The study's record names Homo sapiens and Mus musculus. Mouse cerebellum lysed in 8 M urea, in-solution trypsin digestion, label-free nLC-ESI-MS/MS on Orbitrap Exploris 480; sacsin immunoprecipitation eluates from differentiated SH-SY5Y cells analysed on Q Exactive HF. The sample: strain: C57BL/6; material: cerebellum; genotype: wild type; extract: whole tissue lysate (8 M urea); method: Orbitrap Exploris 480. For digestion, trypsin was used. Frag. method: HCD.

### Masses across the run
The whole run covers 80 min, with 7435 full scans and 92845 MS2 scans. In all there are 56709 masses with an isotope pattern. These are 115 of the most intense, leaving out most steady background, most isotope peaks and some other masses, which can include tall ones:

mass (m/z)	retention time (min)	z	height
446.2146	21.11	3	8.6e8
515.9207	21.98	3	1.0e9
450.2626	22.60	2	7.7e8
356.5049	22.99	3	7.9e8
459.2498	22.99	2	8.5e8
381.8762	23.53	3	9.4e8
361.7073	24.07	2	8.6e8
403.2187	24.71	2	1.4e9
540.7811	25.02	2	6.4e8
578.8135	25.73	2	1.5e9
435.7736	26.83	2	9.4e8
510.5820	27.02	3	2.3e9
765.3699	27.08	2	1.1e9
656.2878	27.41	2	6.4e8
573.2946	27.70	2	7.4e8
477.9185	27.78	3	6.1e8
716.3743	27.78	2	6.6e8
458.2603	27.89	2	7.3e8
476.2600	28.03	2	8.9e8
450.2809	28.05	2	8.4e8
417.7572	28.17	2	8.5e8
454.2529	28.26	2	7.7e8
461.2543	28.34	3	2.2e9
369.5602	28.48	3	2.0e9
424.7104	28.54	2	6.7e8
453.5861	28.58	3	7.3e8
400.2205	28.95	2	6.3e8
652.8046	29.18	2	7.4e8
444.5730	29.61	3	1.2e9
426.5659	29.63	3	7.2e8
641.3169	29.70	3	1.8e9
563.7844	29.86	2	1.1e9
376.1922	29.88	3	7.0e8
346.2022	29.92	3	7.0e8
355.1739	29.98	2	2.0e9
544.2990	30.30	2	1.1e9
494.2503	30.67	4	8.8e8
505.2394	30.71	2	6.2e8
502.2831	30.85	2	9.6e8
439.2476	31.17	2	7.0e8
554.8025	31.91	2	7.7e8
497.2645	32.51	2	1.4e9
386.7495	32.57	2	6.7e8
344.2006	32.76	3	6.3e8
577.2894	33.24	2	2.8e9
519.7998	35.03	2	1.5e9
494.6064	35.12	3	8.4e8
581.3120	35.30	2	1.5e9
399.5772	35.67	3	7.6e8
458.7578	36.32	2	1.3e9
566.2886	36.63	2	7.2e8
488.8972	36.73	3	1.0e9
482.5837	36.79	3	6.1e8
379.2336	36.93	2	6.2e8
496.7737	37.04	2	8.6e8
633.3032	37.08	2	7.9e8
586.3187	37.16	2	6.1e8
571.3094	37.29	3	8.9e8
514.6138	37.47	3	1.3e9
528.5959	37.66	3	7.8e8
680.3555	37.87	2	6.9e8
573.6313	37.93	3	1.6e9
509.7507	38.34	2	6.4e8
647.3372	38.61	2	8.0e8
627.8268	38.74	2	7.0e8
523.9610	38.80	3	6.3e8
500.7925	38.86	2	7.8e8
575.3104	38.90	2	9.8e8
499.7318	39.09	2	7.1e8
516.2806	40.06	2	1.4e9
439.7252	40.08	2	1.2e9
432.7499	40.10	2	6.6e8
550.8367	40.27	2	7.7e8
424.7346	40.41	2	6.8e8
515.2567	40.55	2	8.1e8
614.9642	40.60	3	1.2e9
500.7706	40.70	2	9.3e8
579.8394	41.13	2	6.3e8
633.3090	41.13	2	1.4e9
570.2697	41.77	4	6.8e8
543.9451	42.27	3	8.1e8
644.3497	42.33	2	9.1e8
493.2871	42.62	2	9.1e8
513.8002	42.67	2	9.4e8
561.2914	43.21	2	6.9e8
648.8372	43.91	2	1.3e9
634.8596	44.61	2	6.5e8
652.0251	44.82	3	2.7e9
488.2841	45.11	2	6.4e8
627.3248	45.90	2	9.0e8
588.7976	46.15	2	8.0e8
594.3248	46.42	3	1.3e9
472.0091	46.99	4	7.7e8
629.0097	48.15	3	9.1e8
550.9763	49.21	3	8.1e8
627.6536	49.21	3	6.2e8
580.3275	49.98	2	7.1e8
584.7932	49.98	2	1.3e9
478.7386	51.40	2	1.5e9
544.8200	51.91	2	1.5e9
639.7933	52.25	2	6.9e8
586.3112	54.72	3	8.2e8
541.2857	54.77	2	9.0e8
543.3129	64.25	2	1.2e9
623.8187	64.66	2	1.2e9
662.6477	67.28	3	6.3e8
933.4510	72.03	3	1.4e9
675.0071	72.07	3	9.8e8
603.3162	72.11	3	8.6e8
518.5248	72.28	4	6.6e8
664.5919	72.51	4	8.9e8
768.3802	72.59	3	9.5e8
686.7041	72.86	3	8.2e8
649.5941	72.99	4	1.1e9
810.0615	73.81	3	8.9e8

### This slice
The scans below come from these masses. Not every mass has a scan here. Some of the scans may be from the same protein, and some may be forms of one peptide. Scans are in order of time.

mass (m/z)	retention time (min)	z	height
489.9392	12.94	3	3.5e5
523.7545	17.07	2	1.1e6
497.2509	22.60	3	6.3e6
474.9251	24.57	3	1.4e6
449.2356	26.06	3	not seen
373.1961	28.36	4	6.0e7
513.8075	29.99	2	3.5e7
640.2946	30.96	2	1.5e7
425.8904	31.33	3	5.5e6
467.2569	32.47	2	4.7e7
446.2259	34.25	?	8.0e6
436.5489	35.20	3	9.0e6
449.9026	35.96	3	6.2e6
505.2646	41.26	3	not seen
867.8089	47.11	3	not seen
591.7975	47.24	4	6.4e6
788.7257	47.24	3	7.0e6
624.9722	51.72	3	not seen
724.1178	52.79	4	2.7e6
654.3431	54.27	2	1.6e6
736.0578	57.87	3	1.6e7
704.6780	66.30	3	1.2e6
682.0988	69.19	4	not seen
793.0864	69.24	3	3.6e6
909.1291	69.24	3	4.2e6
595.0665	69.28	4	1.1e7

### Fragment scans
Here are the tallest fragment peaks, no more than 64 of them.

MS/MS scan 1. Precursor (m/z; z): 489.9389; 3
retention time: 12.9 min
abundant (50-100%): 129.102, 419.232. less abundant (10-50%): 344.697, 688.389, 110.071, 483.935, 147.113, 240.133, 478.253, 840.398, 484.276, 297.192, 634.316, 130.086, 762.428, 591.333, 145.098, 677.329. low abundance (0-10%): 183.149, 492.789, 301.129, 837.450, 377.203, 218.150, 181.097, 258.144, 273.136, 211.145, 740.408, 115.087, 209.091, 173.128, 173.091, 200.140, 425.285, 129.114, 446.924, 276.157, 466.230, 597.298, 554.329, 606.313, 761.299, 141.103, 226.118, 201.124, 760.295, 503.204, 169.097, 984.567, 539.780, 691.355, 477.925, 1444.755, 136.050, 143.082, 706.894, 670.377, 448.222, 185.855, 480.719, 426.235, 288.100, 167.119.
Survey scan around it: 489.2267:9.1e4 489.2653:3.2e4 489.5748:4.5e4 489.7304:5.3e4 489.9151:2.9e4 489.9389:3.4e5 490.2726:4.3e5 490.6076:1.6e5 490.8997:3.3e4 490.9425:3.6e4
Proposed sequence: EPEKPAKPLTTEK
Assignment confidence: 0.99
Protein: Stromal membrane-associated protein 1 (Smap1, Q91VZ6)
Identified fragments: {"129.102": "y1-H2O", "130.086": "y1-NH3", "147.113": "y1", "209.091": "b2-H2O", "258.144": "y2-H2O", "276.157": "y2", "297.192": "internal KPA", "344.697": "y6^2+", "377.203": "y3", "425.285": "internal KPAK", "426.235": "internal EKPA", "446.924": "y12^3+", "466.230": "b4-H2O", "478.253": "y4", "483.935": "precursor-H2O^3+", "484.276": "y9-NH3^2+", "492.789": "y9^2+", "591.333": "y5", "634.316": "b6-H2O", "670.377": "y6-H2O", "688.389": "y6", "984.567": "y9"}

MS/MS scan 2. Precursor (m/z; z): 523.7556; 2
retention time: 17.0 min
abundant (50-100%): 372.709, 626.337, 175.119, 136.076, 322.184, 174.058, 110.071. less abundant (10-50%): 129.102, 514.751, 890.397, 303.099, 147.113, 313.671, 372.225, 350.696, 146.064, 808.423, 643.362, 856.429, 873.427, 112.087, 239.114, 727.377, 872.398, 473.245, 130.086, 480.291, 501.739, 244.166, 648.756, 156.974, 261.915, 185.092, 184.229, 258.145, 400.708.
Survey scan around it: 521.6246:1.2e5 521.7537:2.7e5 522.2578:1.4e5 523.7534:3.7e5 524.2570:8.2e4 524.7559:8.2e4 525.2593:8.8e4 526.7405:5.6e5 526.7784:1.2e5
Proposed sequence: [Acetyl]-METPSQRR
Assignment confidence: 0.65
Protein: Prelamin-A/C (Lmna, P48678), if the peptide is right
Identified fragments: {"112.087": "R-NH3 immonium", "146.064": "a1", "174.058": "b1", "175.119": "y1", "185.092": "internal PS", "303.099": "b2", "313.671": "y5-NH3^2+", "322.184": "y5^2+", "372.709": "y6^2+", "514.751": "precursor-H2O^2+", "626.337": "y5-NH3", "643.362": "y5", "727.377": "y6-NH3", "856.429": "y7-NH3", "872.398": "b7"}

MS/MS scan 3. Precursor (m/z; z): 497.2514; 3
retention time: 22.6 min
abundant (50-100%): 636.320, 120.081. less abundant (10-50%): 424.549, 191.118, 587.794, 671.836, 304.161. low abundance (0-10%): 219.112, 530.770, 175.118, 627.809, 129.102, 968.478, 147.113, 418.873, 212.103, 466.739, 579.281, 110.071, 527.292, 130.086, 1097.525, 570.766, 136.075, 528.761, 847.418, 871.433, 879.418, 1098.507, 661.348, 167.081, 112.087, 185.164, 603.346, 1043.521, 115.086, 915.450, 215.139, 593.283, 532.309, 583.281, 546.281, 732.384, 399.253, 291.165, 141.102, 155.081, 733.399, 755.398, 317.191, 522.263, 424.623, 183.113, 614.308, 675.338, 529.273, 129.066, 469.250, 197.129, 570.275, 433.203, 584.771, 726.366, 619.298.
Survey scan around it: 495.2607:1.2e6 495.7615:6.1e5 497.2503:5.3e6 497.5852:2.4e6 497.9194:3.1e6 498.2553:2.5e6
Proposed sequence: FAPNQTRELEER
Assignment confidence: 0.99
Protein: Band 4.1-like protein 1 (Epb41l1, Q9Z2H5)
Identified fragments: {"112.087": "R-NH3 immonium", "120.081": "F immonium", "175.118": "y1", "191.118": "a2", "212.103": "internal PN", "219.112": "b2", "304.161": "y2", "424.549": "y10^3+", "433.203": "y3", "466.739": "y7^2+", "522.263": "y8-NH3^2+", "529.273": "b9^2+", "530.770": "y8^2+", "546.281": "y4", "579.281": "y9-NH3^2+", "587.794": "y9^2+", "627.809": "y10-NH3^2+", "636.320": "y10^2+", "671.836": "y11^2+", "915.450": "y7-NH3"}

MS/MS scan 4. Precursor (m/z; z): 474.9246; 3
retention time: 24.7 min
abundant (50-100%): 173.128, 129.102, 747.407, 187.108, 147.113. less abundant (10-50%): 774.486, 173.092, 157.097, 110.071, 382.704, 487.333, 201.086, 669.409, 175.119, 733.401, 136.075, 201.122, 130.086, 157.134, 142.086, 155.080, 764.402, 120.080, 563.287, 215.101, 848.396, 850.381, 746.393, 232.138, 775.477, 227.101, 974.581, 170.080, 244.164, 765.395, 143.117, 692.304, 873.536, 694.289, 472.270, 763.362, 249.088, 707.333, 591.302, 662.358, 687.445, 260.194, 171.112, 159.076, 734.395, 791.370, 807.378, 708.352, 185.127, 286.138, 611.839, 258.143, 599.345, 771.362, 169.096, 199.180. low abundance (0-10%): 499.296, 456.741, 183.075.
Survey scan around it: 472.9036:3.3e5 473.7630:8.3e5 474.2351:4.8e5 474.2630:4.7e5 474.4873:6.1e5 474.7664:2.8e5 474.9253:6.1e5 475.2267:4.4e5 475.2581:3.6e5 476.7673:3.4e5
Proposed sequence: AETM[Oxidation]TVSSLAIRK
Assignment confidence: 0.99
Protein: Band 4.1-like protein 1 (Epb41l1, Q9Z2H5)
Identified fragments: {"129.102": "y1-H2O", "130.086": "y1-NH3", "147.113": "y1", "173.092": "a2", "183.075": "b2-H2O", "201.086": "b2", "487.333": "y4", "611.839": "y11^2+", "687.445": "y6", "774.486": "y7", "873.536": "y8", "974.581": "y9"}

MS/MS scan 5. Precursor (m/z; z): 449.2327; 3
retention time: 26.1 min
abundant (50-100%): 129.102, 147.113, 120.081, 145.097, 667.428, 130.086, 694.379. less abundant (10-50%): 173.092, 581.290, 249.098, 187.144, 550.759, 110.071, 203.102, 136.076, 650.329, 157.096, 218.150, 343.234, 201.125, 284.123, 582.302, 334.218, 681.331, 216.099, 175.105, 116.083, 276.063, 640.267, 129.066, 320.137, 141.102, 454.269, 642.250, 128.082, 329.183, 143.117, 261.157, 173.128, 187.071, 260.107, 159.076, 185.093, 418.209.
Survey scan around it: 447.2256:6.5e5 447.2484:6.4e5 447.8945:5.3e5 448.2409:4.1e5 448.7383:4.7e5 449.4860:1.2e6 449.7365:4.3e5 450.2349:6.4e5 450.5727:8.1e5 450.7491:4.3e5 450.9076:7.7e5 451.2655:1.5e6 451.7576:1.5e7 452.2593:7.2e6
Proposed sequence: none found

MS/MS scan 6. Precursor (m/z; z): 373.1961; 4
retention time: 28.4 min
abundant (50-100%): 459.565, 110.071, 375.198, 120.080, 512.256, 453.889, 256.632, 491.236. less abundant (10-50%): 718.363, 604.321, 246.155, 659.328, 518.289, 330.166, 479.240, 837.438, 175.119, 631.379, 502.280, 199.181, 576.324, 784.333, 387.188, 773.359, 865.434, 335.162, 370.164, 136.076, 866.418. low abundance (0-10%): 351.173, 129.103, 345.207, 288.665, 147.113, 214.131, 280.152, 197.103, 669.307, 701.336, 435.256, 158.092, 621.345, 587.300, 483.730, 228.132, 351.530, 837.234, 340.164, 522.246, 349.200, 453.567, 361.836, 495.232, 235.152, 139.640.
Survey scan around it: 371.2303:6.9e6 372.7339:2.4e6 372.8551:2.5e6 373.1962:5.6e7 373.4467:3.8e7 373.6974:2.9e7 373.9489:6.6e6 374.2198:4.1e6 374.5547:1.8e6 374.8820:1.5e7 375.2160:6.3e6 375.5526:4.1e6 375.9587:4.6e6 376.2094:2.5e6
Proposed sequence: LGRYNLNFHEAR
Assignment confidence: 0.99
Protein: Hyaluronan and proteoglycan link protein 1 (Hapln1, Q9QUP5)
Identified fragments: {"110.071": "H immonium", "120.080": "F immonium", "136.076": "Y immonium", "158.092": "y1-NH3", "175.119": "y1", "214.131": "internal GR", "228.132": "internal NL", "246.155": "y2", "256.632": "y4^2+", "330.166": "y5^2+", "375.198": "y3", "387.188": "y6^2+", "459.565": "y11^3+", "491.236": "internal GRYN", "495.232": "y4-NH3", "512.256": "y4", "576.324": "a5", "587.300": "b5-NH3", "604.321": "b5", "659.328": "y5", "773.359": "y6"}

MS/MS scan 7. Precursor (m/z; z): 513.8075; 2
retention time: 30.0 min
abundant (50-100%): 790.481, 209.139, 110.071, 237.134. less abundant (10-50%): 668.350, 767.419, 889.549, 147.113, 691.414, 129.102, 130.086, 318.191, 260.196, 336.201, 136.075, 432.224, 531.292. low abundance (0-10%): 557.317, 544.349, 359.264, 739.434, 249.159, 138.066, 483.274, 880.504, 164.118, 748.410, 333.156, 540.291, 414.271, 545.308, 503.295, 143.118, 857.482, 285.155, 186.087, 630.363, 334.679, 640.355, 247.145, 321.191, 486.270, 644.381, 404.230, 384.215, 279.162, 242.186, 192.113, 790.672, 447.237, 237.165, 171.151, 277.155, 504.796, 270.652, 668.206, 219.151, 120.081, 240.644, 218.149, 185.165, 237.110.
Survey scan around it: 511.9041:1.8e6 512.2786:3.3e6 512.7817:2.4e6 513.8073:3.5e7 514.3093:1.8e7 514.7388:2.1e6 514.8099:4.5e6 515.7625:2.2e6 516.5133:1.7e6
Proposed sequence: HVVFGQVIK
Assignment confidence: 0.99
Protein: Peptidyl-prolyl cis-trans isomerase D (Ppid, Q9CR16)
Identified fragments: {"110.071": "H immonium", "120.081": "F immonium", "129.102": "y1-H2O", "130.086": "y1-NH3", "147.113": "y1", "186.087": "internal GQ", "209.139": "a2", "219.151": "internal VF-CO", "237.134": "b2", "242.186": "y2-H2O", "247.145": "internal VF", "260.196": "y2", "270.652": "b5^2+", "285.155": "internal GQV", "318.191": "b3-H2O", "333.156": "internal FGQ", "334.679": "b6^2+", "336.201": "b3", "359.264": "y3", "384.215": "b7^2+", "432.224": "internal VFGQ", "483.274": "b4", "540.291": "b5", "544.349": "y5", "640.355": "a6", "668.350": "b6", "691.414": "y6", "767.419": "b7", "790.481": "y7", "880.504": "b8", "889.549": "y8"}

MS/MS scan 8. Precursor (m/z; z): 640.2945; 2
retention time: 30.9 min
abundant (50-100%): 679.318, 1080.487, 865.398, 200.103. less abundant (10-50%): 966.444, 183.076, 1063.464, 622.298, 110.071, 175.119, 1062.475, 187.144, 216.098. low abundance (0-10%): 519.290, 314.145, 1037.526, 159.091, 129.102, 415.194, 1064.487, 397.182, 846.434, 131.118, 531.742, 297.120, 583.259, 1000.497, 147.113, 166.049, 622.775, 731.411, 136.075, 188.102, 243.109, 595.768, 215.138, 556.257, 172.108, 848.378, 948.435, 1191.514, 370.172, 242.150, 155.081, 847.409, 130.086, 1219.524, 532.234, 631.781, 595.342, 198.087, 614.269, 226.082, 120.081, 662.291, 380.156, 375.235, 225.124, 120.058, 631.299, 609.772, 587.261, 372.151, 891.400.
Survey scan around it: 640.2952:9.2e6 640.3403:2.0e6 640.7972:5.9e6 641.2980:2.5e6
Proposed sequence: AQNTWGCGSSLR
Assignment confidence: 0.99
Protein: Prelamin-A/C (Lmna, P48678)
Identified fragments: {"159.091": "W immonium", "172.108": "a2", "175.119": "y1", "183.076": "b2-NH3", "188.102": "internal NT-CO", "198.087": "internal NT-H2O", "200.103": "b2", "216.098": "internal NT", "243.109": "internal QN", "297.120": "b3-NH3", "314.145": "b3", "375.235": "y3", "397.182": "b4-H2O", "415.194": "b4", "519.290": "y5", "531.742": "y10-H2O^2+", "532.234": "y10-NH3^2+", "583.259": "b5-H2O", "595.768": "y11-H2O^2+", "622.298": "y6", "631.781": "precursor-NH3^2+", "662.291": "y7-NH3", "679.318": "y7", "848.378": "y8-NH3", "865.398": "y8", "948.435": "y9-H2O", "966.444": "y9", "1062.475": "y10-H2O", "1063.464": "y10-NH3", "1080.487": "y10", "1191.514": "y11-NH3"}

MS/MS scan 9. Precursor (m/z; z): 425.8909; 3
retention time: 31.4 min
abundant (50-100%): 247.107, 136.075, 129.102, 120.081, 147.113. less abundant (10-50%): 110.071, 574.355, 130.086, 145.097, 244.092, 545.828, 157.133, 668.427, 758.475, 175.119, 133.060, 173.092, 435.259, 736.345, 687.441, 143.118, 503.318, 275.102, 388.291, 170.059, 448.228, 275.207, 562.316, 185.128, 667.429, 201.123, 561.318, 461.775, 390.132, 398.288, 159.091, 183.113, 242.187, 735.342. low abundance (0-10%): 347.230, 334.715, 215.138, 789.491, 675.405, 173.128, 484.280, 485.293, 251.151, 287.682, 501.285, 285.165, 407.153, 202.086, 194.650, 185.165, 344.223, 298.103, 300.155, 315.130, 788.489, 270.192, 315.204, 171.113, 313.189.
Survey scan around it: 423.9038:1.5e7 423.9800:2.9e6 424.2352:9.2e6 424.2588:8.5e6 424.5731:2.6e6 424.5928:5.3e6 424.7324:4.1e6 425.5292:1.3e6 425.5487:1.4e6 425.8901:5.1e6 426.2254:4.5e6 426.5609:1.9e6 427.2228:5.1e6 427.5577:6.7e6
Proposed sequence: [Glu->pyro-Glu]-EYDQALADLKK
Assignment confidence: 0.75
Protein: Peptidyl-prolyl cis-trans isomerase D (Ppid, Q9CR16), if the peptide is right
Identified fragments: {"129.102": "y1-H2O", "130.086": "y1-NH3", "136.075": "Y immonium", "147.113": "y1", "194.650": "y3^2+", "247.107": "a2", "275.102": "b2", "275.207": "y2", "287.682": "y5^2+", "300.155": "internal LAD", "313.189": "internal QAL", "315.130": "internal DQA", "344.223": "y6^2+", "388.291": "y3", "390.132": "b3", "407.153": "internal YDQ", "435.259": "y8-NH3^2+", "501.285": "y9^2+", "503.318": "y4", "574.355": "y5", "687.441": "y6", "758.475": "y7"}

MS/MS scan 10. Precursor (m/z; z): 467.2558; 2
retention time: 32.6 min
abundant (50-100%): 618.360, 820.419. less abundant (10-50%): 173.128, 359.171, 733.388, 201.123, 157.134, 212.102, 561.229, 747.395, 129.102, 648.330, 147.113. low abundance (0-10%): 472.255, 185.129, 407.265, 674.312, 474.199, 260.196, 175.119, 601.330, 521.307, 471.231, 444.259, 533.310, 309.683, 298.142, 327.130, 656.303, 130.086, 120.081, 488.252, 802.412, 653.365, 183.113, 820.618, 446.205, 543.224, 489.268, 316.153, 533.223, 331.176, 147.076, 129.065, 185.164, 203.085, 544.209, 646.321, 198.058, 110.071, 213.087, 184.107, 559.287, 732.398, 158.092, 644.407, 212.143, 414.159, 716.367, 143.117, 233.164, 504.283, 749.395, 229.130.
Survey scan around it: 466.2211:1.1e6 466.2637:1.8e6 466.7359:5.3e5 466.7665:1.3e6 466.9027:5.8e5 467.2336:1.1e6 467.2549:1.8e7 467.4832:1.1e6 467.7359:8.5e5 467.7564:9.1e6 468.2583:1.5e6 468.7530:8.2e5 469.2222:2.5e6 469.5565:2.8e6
Proposed sequence: ISDPNFIK
Assignment confidence: 0.99
Protein: Phosphatidylinositol 4-kinase type 2-alpha (Pi4k2a, Q2TBE6)
Identified fragments: {"120.081": "F immonium", "129.102": "y1-H2O", "130.086": "y1-NH3", "147.113": "y1", "173.128": "a2", "183.113": "b2-H2O", "184.107": "internal PN-CO", "201.123": "b2", "212.102": "internal PN", "213.087": "internal DP", "260.196": "y2", "298.142": "b3-H2O", "309.683": "y5^2+", "316.153": "b3", "327.130": "internal DPN", "359.171": "internal PNF", "407.265": "y3", "414.159": "internal SDPN", "472.255": "internal PNFI", "474.199": "internal DPNF", "504.283": "y4-NH3", "521.307": "y4", "601.330": "y5-NH3", "618.360": "y5", "646.321": "a6", "656.303": "b6-H2O", "674.312": "b6", "733.388": "y6", "802.412": "y7-H2O", "820.419": "y7"}

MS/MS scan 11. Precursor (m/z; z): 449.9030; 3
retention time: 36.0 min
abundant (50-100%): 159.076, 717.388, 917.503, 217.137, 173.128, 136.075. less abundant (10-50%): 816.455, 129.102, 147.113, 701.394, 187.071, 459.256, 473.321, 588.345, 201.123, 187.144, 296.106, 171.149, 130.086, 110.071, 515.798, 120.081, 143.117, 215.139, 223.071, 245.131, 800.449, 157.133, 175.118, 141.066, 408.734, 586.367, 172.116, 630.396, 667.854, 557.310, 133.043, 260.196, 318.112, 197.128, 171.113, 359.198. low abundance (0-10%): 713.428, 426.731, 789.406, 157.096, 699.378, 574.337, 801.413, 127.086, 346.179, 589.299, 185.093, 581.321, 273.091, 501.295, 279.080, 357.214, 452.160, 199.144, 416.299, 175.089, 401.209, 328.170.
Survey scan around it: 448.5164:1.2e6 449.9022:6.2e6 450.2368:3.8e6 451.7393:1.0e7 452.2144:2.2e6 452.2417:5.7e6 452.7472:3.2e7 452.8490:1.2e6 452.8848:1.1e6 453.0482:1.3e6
Proposed sequence: DAMITVEDGIRK
Assignment confidence: 0.99
Protein: Epidermal growth factor receptor kinase substrate 8 (Eps8, Q08509)
Identified fragments: {"129.102": "y1-H2O", "130.086": "y1-NH3", "143.117": "internal GI-CO", "147.113": "y1", "159.076": "a2", "171.113": "internal GI", "173.128": "internal TV-CO", "187.071": "b2", "187.144": "internal IT-CO", "197.128": "internal IT-H2O", "201.123": "internal TV", "215.139": "internal IT", "217.137": "internal MI-CO", "245.131": "internal MI", "318.112": "b3", "328.170": "internal MIT-H2O", "346.179": "internal MIT", "359.198": "y6^2+", "408.734": "y7^2+", "416.299": "y3", "459.256": "y8^2+", "473.321": "y4", "515.798": "y9^2+", "581.321": "y10^2+", "588.345": "y5", "699.378": "y6-H2O", "717.388": "y6", "816.455": "y7", "917.503": "y8"}

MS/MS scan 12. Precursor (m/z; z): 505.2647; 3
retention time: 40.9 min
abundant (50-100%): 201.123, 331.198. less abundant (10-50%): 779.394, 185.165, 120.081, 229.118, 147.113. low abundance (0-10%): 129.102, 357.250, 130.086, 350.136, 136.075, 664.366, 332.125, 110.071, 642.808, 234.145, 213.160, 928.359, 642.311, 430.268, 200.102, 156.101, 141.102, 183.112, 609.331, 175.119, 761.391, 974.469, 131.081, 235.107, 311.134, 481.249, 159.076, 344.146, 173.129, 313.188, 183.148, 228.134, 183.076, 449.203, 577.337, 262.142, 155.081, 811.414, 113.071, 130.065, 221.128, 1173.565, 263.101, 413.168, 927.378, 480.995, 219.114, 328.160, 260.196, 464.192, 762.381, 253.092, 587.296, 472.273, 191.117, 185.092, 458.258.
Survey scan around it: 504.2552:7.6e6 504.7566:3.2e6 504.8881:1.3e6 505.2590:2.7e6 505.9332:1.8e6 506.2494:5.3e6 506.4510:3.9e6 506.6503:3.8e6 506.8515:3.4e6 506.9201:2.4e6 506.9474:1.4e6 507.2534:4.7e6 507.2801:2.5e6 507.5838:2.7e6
Proposed sequence: LVQAQYW[Oxidation]HDPIK
Assignment confidence: 0.85
Protein: Palmitoyl-protein thioesterase 1 (Ppt1, O88531)
Identified fragments: {"110.071": "H immonium", "129.102": "y1-H2O", "130.086": "y1-NH3", "136.075": "Y immonium", "147.113": "y1", "185.165": "a2", "213.160": "b2", "260.196": "y2", "328.160": "internal QAQ", "357.250": "y3", "472.273": "y4", "587.296": "y9^2+", "609.331": "y5", "642.311": "y10-H2O^2+", "642.808": "y10-NH3^2+", "811.414": "y6", "974.469": "y7", "1173.565": "y9"}

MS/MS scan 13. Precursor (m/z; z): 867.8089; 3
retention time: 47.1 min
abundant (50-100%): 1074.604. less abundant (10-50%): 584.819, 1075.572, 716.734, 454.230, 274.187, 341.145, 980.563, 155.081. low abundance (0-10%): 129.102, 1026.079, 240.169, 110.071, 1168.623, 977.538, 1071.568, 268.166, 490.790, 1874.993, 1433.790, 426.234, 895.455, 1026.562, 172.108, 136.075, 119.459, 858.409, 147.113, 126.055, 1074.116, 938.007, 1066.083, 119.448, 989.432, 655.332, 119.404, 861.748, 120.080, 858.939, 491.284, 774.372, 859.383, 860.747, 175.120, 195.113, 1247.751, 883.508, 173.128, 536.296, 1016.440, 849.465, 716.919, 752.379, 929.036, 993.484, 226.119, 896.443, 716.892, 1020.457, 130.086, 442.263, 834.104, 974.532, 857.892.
Proposed sequence: ADPGIPPPPRAPAPVPPGTVTQVDVR
Assignment confidence: 0.90
Protein: Epidermal growth factor receptor kinase substrate 8 (Eps8, Q08509)
Identified fragments: {"155.081": "internal PG", "175.120": "y1", "195.113": "y3^2+", "268.166": "internal PGI", "274.187": "y2", "341.145": "b4", "426.234": "a5", "454.230": "b5", "536.296": "y10^2+", "584.819": "y11^2+", "929.036": "y18^2+", "974.532": "y9", "977.538": "y19^2+", "1026.079": "y20^2+", "1066.083": "y21-NH3^2+", "1071.568": "y10", "1074.604": "y21^2+", "1168.623": "y11", "1433.790": "b15"}

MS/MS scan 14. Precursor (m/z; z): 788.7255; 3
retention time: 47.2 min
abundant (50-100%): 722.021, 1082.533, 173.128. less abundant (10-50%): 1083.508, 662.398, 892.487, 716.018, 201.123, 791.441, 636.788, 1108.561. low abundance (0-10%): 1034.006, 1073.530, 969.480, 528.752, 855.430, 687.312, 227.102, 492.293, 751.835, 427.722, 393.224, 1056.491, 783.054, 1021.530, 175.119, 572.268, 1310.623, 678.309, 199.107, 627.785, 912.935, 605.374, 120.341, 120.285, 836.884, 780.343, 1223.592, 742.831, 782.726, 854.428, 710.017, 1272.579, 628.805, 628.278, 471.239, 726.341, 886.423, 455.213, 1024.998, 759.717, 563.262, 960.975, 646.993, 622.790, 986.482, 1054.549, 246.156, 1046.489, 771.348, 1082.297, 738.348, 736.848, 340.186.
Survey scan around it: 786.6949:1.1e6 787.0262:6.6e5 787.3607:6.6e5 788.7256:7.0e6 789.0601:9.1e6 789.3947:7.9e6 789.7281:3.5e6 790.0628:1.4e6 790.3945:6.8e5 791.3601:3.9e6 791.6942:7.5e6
Proposed sequence: SLPELDRDKSDSETEGLVFAR
Assignment confidence: 0.99
Protein: a variant or close relative of Band 4.1-like protein 1 (Epb41l1, Q9Z2H5)
Identified fragments: {"173.128": "a2", "175.119": "y1", "199.107": "internal PE-CO", "201.123": "b2", "227.102": "internal PE", "246.156": "y2", "340.186": "internal LPE", "393.224": "y3", "455.213": "b8-NH3^2+", "492.293": "y4", "605.374": "y5", "628.805": "b11^2+", "662.398": "y6", "722.021": "y19^3+", "726.341": "internal PELDRD", "736.848": "b13^2+", "759.717": "y20^3+", "782.726": "precursor-H2O^3+", "783.054": "precursor-NH3^3+", "791.441": "y7", "855.430": "y15^2+", "892.487": "y8", "912.935": "y16^2+", "960.975": "y17-NH3^2+", "969.480": "y17^2+", "986.482": "b18^2+", "1021.530": "y9", "1024.998": "y18-H2O^2+", "1034.006": "y18^2+", "1054.549": "b9", "1073.530": "y19-H2O^2+", "1082.533": "y19^2+", "1108.561": "y10", "1223.592": "y11", "1310.623": "y12"}

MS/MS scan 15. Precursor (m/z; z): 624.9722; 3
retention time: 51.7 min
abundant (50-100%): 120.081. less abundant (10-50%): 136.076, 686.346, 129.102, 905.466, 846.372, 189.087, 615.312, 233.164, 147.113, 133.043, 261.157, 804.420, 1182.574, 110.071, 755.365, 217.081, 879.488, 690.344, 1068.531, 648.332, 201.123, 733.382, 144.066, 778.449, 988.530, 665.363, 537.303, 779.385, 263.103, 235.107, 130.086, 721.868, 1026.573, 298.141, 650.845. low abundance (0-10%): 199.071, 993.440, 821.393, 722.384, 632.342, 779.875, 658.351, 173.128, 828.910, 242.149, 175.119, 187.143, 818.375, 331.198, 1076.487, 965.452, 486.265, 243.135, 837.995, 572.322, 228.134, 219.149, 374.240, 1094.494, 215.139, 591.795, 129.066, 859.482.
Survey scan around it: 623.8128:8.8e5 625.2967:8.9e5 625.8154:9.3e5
Proposed sequence: DTVDFLNYTATAEERK
Assignment confidence: 0.99
Protein: Epidermal growth factor receptor kinase substrate 8 (Eps8, Q08509)
Identified fragments: {"120.081": "F immonium", "129.102": "y1-H2O", "130.086": "y1-NH3", "136.076": "Y immonium", "147.113": "y1", "173.128": "internal TV-CO", "189.087": "a2", "199.071": "b2-H2O", "201.123": "internal TV", "217.081": "b2", "228.134": "internal LN", "235.107": "internal DF-CO", "263.103": "internal DF", "298.141": "b3-H2O", "591.795": "y10^2+", "615.312": "y5-NH3", "632.342": "y5", "648.332": "y11^2+", "721.868": "y12^2+", "733.382": "y6", "779.385": "y13^2+", "804.420": "y7", "828.910": "y14^2+", "905.466": "y8", "1068.531": "y9", "1182.574": "y10"}

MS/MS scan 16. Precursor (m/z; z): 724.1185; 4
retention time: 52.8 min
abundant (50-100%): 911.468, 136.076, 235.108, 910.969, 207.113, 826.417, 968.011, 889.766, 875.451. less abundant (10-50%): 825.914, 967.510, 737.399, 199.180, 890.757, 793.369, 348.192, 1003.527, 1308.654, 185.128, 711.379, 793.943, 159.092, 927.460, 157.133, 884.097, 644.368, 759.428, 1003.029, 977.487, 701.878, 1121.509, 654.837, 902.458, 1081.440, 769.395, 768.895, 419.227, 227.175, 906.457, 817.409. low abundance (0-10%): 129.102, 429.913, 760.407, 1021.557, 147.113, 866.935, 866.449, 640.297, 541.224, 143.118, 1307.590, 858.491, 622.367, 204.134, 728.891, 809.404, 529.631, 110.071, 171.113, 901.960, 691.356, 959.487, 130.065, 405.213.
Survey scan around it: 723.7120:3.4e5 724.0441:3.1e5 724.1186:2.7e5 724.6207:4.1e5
Proposed sequence: LLGYDRC[Carbamidomethyl]DAGWLADGSVRYPISRPR
Assignment confidence: 0.65
Lower-ranked matches: ILGYDRC[Carbamidomethyl]DAGWLADGSVRYPISRPR, probability 0.25
Leucine and isoleucine cannot be told apart here.
Protein: Hyaluronan and proteoglycan link protein 1 (Hapln1, Q9QUP5)
Identified fragments under the best match: {"136.076": "Y immonium", "159.092": "W immonium", "199.180": "a2", "227.175": "b2", "429.913": "y11^3+", "529.631": "y14^3+", "644.368": "y11^2+", "701.878": "y12^2+", "728.891": "y13-NH3^2+", "737.399": "y13^2+", "793.943": "y14^2+", "889.766": "y23^3+", "927.460": "y24^3+", "1121.509": "b10", "1307.590": "b11"}

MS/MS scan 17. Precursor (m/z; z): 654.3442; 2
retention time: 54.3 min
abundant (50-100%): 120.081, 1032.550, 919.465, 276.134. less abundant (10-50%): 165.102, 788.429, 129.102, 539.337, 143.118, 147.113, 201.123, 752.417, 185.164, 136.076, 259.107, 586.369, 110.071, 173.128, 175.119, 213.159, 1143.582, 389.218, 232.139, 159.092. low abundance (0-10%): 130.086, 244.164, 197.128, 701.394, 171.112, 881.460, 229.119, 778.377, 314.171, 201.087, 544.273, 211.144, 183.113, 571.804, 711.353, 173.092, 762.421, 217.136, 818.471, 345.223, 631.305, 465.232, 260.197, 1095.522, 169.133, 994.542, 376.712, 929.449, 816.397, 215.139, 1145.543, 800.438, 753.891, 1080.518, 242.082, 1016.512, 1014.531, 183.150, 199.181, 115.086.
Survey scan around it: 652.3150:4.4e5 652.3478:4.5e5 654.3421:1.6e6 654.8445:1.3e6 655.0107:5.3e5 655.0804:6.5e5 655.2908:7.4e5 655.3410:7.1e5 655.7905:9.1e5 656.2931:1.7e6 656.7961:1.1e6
Proposed sequence: FQIMSDQIIGR
Assignment confidence: 0.99
Protein: Heat shock factor-binding protein 1 (Hsbp1, Q9CQZ1)
Identified fragments: {"120.081": "F immonium", "143.118": "internal IG-CO", "171.112": "internal IG", "175.119": "y1", "232.139": "y2", "259.107": "b2-NH3", "276.134": "b2", "345.223": "y3", "389.218": "b3", "571.804": "y10-H2O^2+", "586.369": "y5", "701.394": "y6", "788.429": "y7", "919.465": "y8", "1014.531": "y9-H2O", "1032.550": "y9", "1143.582": "y10-NH3"}

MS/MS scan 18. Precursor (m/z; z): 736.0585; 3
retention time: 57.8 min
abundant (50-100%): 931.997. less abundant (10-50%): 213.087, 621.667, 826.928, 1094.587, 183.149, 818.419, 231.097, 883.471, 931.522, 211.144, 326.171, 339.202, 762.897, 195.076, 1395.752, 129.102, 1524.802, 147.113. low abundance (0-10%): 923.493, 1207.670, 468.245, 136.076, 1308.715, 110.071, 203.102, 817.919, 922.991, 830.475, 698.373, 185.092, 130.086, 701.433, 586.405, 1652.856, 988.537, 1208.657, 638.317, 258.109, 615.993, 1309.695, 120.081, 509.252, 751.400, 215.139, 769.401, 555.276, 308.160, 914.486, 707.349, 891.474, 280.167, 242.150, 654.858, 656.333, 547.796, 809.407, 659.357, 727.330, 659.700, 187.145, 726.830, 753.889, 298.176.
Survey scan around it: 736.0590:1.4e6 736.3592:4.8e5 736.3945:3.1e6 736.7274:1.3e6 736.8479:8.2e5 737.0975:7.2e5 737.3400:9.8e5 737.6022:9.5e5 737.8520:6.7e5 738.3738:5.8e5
Proposed sequence: ETIPLQESTLYTEDRLGLK
Assignment confidence: 0.99
Protein: Palmitoyl-protein thioesterase 1 (Ppt1, O88531)
Identified fragments: {"129.102": "y1-H2O", "130.086": "y1-NH3", "136.076": "Y immonium", "147.113": "y1", "183.149": "internal IP-CO", "187.145": "internal TI-CO", "203.102": "a2", "211.144": "internal IP", "213.087": "b2-H2O", "215.139": "internal TI", "231.097": "b2", "242.150": "internal LQ", "258.109": "internal QE", "326.171": "b3-H2O", "339.202": "internal PLQ", "468.245": "internal PLQE", "547.796": "y9^2+", "555.276": "internal PLQES", "586.405": "y5", "621.667": "y16^3+", "654.858": "y11^2+", "698.373": "y12^2+", "701.433": "y6", "753.889": "y13-H2O^2+", "762.897": "y13^2+", "817.919": "y14-H2O^2+", "818.419": "y14-NH3^2+", "826.928": "y14^2+", "830.475": "y7", "883.471": "y15^2+", "914.486": "y8-NH3", "922.991": "y16-H2O^2+", "923.493": "y16-NH3^2+", "931.522": "y8", "931.997": "y16^2+", "988.537": "y17^2+", "1094.587": "y9", "1207.670": "y10", "1308.715": "y11", "1395.752": "y12", "1524.802": "y13", "1652.856": "y14"}

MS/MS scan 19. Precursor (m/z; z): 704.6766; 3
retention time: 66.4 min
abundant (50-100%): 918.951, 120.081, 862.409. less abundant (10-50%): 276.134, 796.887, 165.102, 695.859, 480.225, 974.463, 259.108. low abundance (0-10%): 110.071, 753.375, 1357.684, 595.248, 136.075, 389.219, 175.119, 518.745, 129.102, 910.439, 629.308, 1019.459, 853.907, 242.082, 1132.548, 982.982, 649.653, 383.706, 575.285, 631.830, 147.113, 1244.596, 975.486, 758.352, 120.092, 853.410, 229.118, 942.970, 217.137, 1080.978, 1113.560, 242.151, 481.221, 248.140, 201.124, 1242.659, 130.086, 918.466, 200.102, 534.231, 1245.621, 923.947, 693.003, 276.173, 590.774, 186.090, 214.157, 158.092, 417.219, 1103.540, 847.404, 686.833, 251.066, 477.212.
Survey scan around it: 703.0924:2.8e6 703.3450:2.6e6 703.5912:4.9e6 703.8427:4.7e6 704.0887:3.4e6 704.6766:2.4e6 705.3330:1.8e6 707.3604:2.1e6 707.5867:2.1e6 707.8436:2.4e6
Compared with scan 17, this peptide measures about 804.33 Da heavier. Recurring here: scan 17's b2, b3 and y1.
Proposed sequence: FQIMSDQIIGRIDDMSSR
Assignment confidence: 0.99
Protein: Heat shock factor-binding protein 1 (Hsbp1, Q9CQZ1)
Identified fragments: {"120.081": "F immonium", "158.092": "y1-NH3", "175.119": "y1", "201.124": "internal ID-CO", "214.157": "internal QI-CO", "229.118": "internal ID", "242.151": "internal QI", "248.140": "a2", "259.108": "b2-NH3", "276.134": "b2", "389.219": "b3", "480.225": "y4", "518.745": "y9^2+", "575.285": "y10^2+", "595.248": "y5", "631.830": "y11^2+", "695.859": "y12^2+", "753.375": "y13^2+", "796.887": "y14^2+", "853.410": "y15-H2O^2+", "853.907": "y15-H2O^2+ 13C", "862.409": "y15^2+", "910.439": "y16-NH3^2+", "918.951": "y16^2+", "974.463": "y17-NH3^2+", "982.982": "y17^2+", "1019.459": "y9-NH3", "1132.548": "y10-NH3", "1245.621": "y11-NH3"}

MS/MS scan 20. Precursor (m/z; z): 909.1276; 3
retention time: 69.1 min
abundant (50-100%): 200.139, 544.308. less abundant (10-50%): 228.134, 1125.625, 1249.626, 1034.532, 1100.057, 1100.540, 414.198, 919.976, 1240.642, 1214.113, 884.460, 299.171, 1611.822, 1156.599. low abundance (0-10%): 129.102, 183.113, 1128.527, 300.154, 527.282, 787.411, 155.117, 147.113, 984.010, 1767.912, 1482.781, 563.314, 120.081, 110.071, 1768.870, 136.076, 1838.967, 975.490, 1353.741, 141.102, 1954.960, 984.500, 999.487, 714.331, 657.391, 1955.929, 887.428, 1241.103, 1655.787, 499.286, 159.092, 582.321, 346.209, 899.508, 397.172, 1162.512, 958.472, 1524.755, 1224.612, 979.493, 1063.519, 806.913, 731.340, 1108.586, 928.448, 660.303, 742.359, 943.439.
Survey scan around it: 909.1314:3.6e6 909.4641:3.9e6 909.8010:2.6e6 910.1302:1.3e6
Proposed sequence: NIADLMTQAGVEELDPENKIPTAQK
Assignment confidence: 0.99
Protein: Heat shock factor-binding protein 1 (Hsbp1, Q9CQZ1)
Identified fragments: {"129.102": "y1-H2O", "147.113": "y1", "200.139": "a2", "228.134": "b2", "299.171": "b3", "300.154": "internal IAD", "346.209": "y3", "397.172": "b4-NH3", "414.198": "b4", "499.286": "a5", "527.282": "b5", "544.308": "y5", "563.314": "y10^2+", "582.321": "internal PENKI", "657.391": "y6", "884.460": "y16^2+", "887.428": "b8", "919.976": "y17^2+", "958.472": "b9", "975.490": "y18-NH3^2+", "984.010": "y18^2+", "1034.532": "y19^2+", "1100.057": "y20^2+", "1125.625": "y10", "1156.599": "y21^2+", "1214.113": "y22^2+", "1240.642": "y11", "1241.103": "y23-NH3^2+", "1249.626": "y23^2+", "1353.741": "y12", "1482.781": "y13", "1611.822": "y14", "1767.912": "y16"}

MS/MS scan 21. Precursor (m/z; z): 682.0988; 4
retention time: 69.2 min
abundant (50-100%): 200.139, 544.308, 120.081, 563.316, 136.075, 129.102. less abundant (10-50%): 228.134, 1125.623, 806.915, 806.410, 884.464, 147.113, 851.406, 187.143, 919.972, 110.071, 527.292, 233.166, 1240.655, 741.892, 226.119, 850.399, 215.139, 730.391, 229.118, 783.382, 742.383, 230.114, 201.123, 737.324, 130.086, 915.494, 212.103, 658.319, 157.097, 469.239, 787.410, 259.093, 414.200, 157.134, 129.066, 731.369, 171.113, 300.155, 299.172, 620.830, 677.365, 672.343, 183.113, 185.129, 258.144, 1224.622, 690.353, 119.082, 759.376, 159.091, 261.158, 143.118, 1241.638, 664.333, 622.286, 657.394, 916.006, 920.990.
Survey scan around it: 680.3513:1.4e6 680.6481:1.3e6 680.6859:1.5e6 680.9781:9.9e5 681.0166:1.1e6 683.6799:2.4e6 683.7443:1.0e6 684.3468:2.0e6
Same neutral mass as scan 20, at another charge and at about the same time. Shared peaks include scan 20's y1, y5, y6, y10, y10^2+, y11, y16^2+ and y17^2+.
Proposed sequence: NIADLMTQAGVEELDPENKIPTAQK
Assignment confidence: 0.99
Protein: Heat shock factor-binding protein 1 (Hsbp1, Q9CQZ1)
Identified fragments: {"129.066": "internal AG", "129.102": "y1-H2O", "130.086": "y1-NH3", "147.113": "y1", "157.097": "internal GV", "157.134": "internal IA-CO", "185.129": "internal IA", "200.139": "a2", "201.123": "internal DL-CO", "212.103": "internal TQ-H2O", "228.134": "b2", "229.118": "internal DL", "230.114": "internal TQ", "258.144": "y2-NH3", "259.093": "internal EE", "299.172": "b3", "300.155": "internal IAD", "414.200": "b4", "469.239": "internal PENK", "527.292": "b5", "544.308": "y5", "563.316": "y10^2+", "620.830": "y11^2+", "657.394": "y6", "658.319": "b6", "677.365": "y12^2+", "741.892": "y13^2+", "759.376": "b7", "806.410": "y14^2+", "806.915": "y14^2+ 13C", "884.464": "y16^2+", "919.972": "y17^2+", "1125.623": "y10", "1240.655": "y11"}

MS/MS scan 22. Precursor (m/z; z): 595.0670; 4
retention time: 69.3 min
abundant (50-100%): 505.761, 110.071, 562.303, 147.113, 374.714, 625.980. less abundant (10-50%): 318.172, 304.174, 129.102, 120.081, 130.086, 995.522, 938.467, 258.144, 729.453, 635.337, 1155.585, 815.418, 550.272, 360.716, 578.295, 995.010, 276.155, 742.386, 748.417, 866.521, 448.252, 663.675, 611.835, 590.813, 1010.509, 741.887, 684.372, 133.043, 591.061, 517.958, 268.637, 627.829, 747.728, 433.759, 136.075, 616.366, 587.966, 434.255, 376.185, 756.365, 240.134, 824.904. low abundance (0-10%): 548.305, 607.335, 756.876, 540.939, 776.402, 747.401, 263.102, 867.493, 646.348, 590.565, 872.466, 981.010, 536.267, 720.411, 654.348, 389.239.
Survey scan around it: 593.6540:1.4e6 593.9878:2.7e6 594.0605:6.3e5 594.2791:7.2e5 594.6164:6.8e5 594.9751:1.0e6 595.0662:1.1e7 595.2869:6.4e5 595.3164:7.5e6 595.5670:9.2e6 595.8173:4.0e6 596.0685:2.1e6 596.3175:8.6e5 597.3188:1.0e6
Proposed sequence: HGRGQVLFDLVC[Carbamidomethyl]EHLNLLEK
Assignment confidence: 0.99
Protein: Band 4.1-like protein 1 (Epb41l1, Q9Z2H5)
Identified fragments: {"110.071": "H immonium", "120.081": "F immonium", "129.102": "y1-H2O", "130.086": "y1-NH3", "133.043": "C(cam) immonium", "147.113": "y1", "258.144": "y2-H2O", "263.102": "internal FD", "268.637": "b5^2+", "276.155": "y2", "318.172": "b6^2+", "374.714": "b7^2+", "376.185": "internal LFD", "389.239": "y3", "433.759": "y7^2+", "448.252": "b8^2+", "505.761": "b9^2+", "536.267": "b5", "550.272": "b14^3+", "562.303": "b10^2+", "578.295": "y9^2+", "587.966": "b15^3+", "590.565": "precursor-H2O^4+", "590.813": "precursor-NH3^4+", "591.061": "precursor-NH3^4+ 13C", "611.835": "b11^2+", "616.366": "y5", "625.980": "b16^3+", "627.829": "y10^2+", "635.337": "b6", "663.675": "b17^3+", "684.372": "y11^2+", "729.453": "y6", "741.887": "y12^2+", "742.386": "y12^2+ 13C", "747.401": "y19^3+", "747.728": "y19^3+ 13C", "748.417": "b7", "815.418": "y13^2+", "824.904": "b14^2+", "938.467": "b16^2+", "995.010": "b17^2+", "1010.509": "b9", "1155.585": "y9"}

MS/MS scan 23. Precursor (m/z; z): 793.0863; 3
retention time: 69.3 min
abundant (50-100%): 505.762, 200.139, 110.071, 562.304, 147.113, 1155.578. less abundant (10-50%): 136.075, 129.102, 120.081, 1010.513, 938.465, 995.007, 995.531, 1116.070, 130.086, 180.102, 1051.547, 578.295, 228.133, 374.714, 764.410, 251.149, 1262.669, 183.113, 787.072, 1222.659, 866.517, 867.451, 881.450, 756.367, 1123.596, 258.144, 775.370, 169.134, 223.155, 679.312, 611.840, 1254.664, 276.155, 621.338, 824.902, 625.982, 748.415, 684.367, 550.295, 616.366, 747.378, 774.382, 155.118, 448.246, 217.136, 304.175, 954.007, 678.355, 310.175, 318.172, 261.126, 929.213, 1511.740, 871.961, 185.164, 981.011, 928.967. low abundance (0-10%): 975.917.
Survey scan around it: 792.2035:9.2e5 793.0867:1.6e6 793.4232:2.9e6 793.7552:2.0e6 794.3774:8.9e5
Same neutral mass as scan 22, at another charge and at about the same time. Recurring here: that scan's b16^2+, b17^2+, y1, y2, y5, y9, y9^2+ and y11^2+.
Proposed sequence: HGRGQVLFDLVC[Carbamidomethyl]EHLNLLEK
Assignment confidence: 0.99
Protein: Band 4.1-like protein 1 (Epb41l1, Q9Z2H5)
Identified fragments: {"110.071": "H immonium", "120.081": "F immonium", "129.102": "y1-H2O", "130.086": "y1-NH3", "147.113": "y1", "200.139": "internal QV-CO", "223.155": "internal HL-CO", "228.133": "internal QV", "251.149": "internal HL", "258.144": "y2-H2O", "276.155": "y2", "318.172": "b6^2+", "374.714": "b7^2+", "448.246": "b8^2+", "505.762": "b9^2+", "562.304": "b10^2+", "578.295": "y9^2+", "611.840": "b11^2+", "616.366": "y5", "684.367": "y11^2+", "747.378": "b13-H2O^2+", "748.415": "b7", "756.367": "b13^2+", "787.072": "precursor-H2O^3+", "824.902": "b14^2+", "866.517": "y7", "871.961": "y14^2+", "881.450": "b15^2+", "938.465": "b16^2+", "995.007": "b17^2+", "1010.513": "b9", "1051.547": "b18^2+", "1116.070": "b19^2+", "1123.596": "b10", "1155.578": "y9", "1222.659": "b11", "1254.664": "y10", "1511.740": "b13"}

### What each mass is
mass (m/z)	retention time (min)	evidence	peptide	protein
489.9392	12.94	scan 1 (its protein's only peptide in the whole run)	EPEKPAKPLTTEK	Smap1 (rests on one peptide)
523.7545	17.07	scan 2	[Acetyl]-METPSQRR (uncertain)	Lmna, if the peptide is right
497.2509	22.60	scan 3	FAPNQTRELEER	Epb41l1
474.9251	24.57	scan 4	AETM[Oxidation]TVSSLAIRK	Epb41l1
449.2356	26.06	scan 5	no label	-
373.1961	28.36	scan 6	LGRYNLNFHEAR	Hapln1
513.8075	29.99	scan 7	HVVFGQVIK	Ppid
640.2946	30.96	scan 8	AQNTWGCGSSLR	Lmna
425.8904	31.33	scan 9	[Glu->pyro-Glu]-EYDQALADLKK (uncertain)	Ppid, if the peptide is right
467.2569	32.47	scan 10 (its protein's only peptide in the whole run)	ISDPNFIK	Pi4k2a (rests on one peptide)
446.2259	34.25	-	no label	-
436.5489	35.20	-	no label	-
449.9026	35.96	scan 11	DAMITVEDGIRK	Eps8
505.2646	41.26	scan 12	LVQAQYW[Oxidation]HDPIK	Ppt1
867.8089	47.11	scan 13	ADPGIPPPPRAPAPVPPGTVTQVDVR	Eps8
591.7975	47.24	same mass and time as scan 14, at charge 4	SLPELDRDKSDSETEGLVFAR	a variant or close relative of Epb41l1
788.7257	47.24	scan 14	SLPELDRDKSDSETEGLVFAR	a variant or close relative of Epb41l1
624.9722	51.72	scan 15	DTVDFLNYTATAEERK	Eps8
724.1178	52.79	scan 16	LLGYDRC[Carbamidomethyl]DAGWLADGSVRYPISRPR (I or L uncertain)	Hapln1
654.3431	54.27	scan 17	FQIMSDQIIGR	Hsbp1
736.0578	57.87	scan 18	ETIPLQESTLYTEDRLGLK	Ppt1
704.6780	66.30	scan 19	FQIMSDQIIGRIDDMSSR	Hsbp1
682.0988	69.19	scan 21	NIADLMTQAGVEELDPENKIPTAQK	Hsbp1
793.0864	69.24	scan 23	HGRGQVLFDLVC[Carbamidomethyl]EHLNLLEK	Epb41l1
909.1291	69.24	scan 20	NIADLMTQAGVEELDPENKIPTAQK	Hsbp1
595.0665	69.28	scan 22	HGRGQVLFDLVC[Carbamidomethyl]EHLNLLEK	Epb41l1

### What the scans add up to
- Scans 3, 4, 14, 22 and 23: 4 peptides of Band 4.1-like protein 1 (Epb41l1, Q9Z2H5) or of its close relatives.
- Scans 6 and 16: 2 peptides of Hyaluronan and proteoglycan link protein 1 (Hapln1, Q9QUP5). These scans cover residues 169-180 and 300-324 of its 356 residues.
- Scans 11, 13 and 15: 3 peptides of Epidermal growth factor receptor kinase substrate 8 (Eps8, Q08509). These scans cover residues 79-90, 205-230 and 389-404 of its 821 residues.
- Scans 12 and 18: 2 peptides of Palmitoyl-protein thioesterase 1 (Ppt1, O88531). These scans cover residues 180-191 and 254-272 of its 306 residues.
- Scans 17, 19, 20 and 21: 3 peptides of Heat shock factor-binding protein 1 (Hsbp1, Q9CQZ1). These scans cover residues 27-44 and 51-75 of its 76 residues.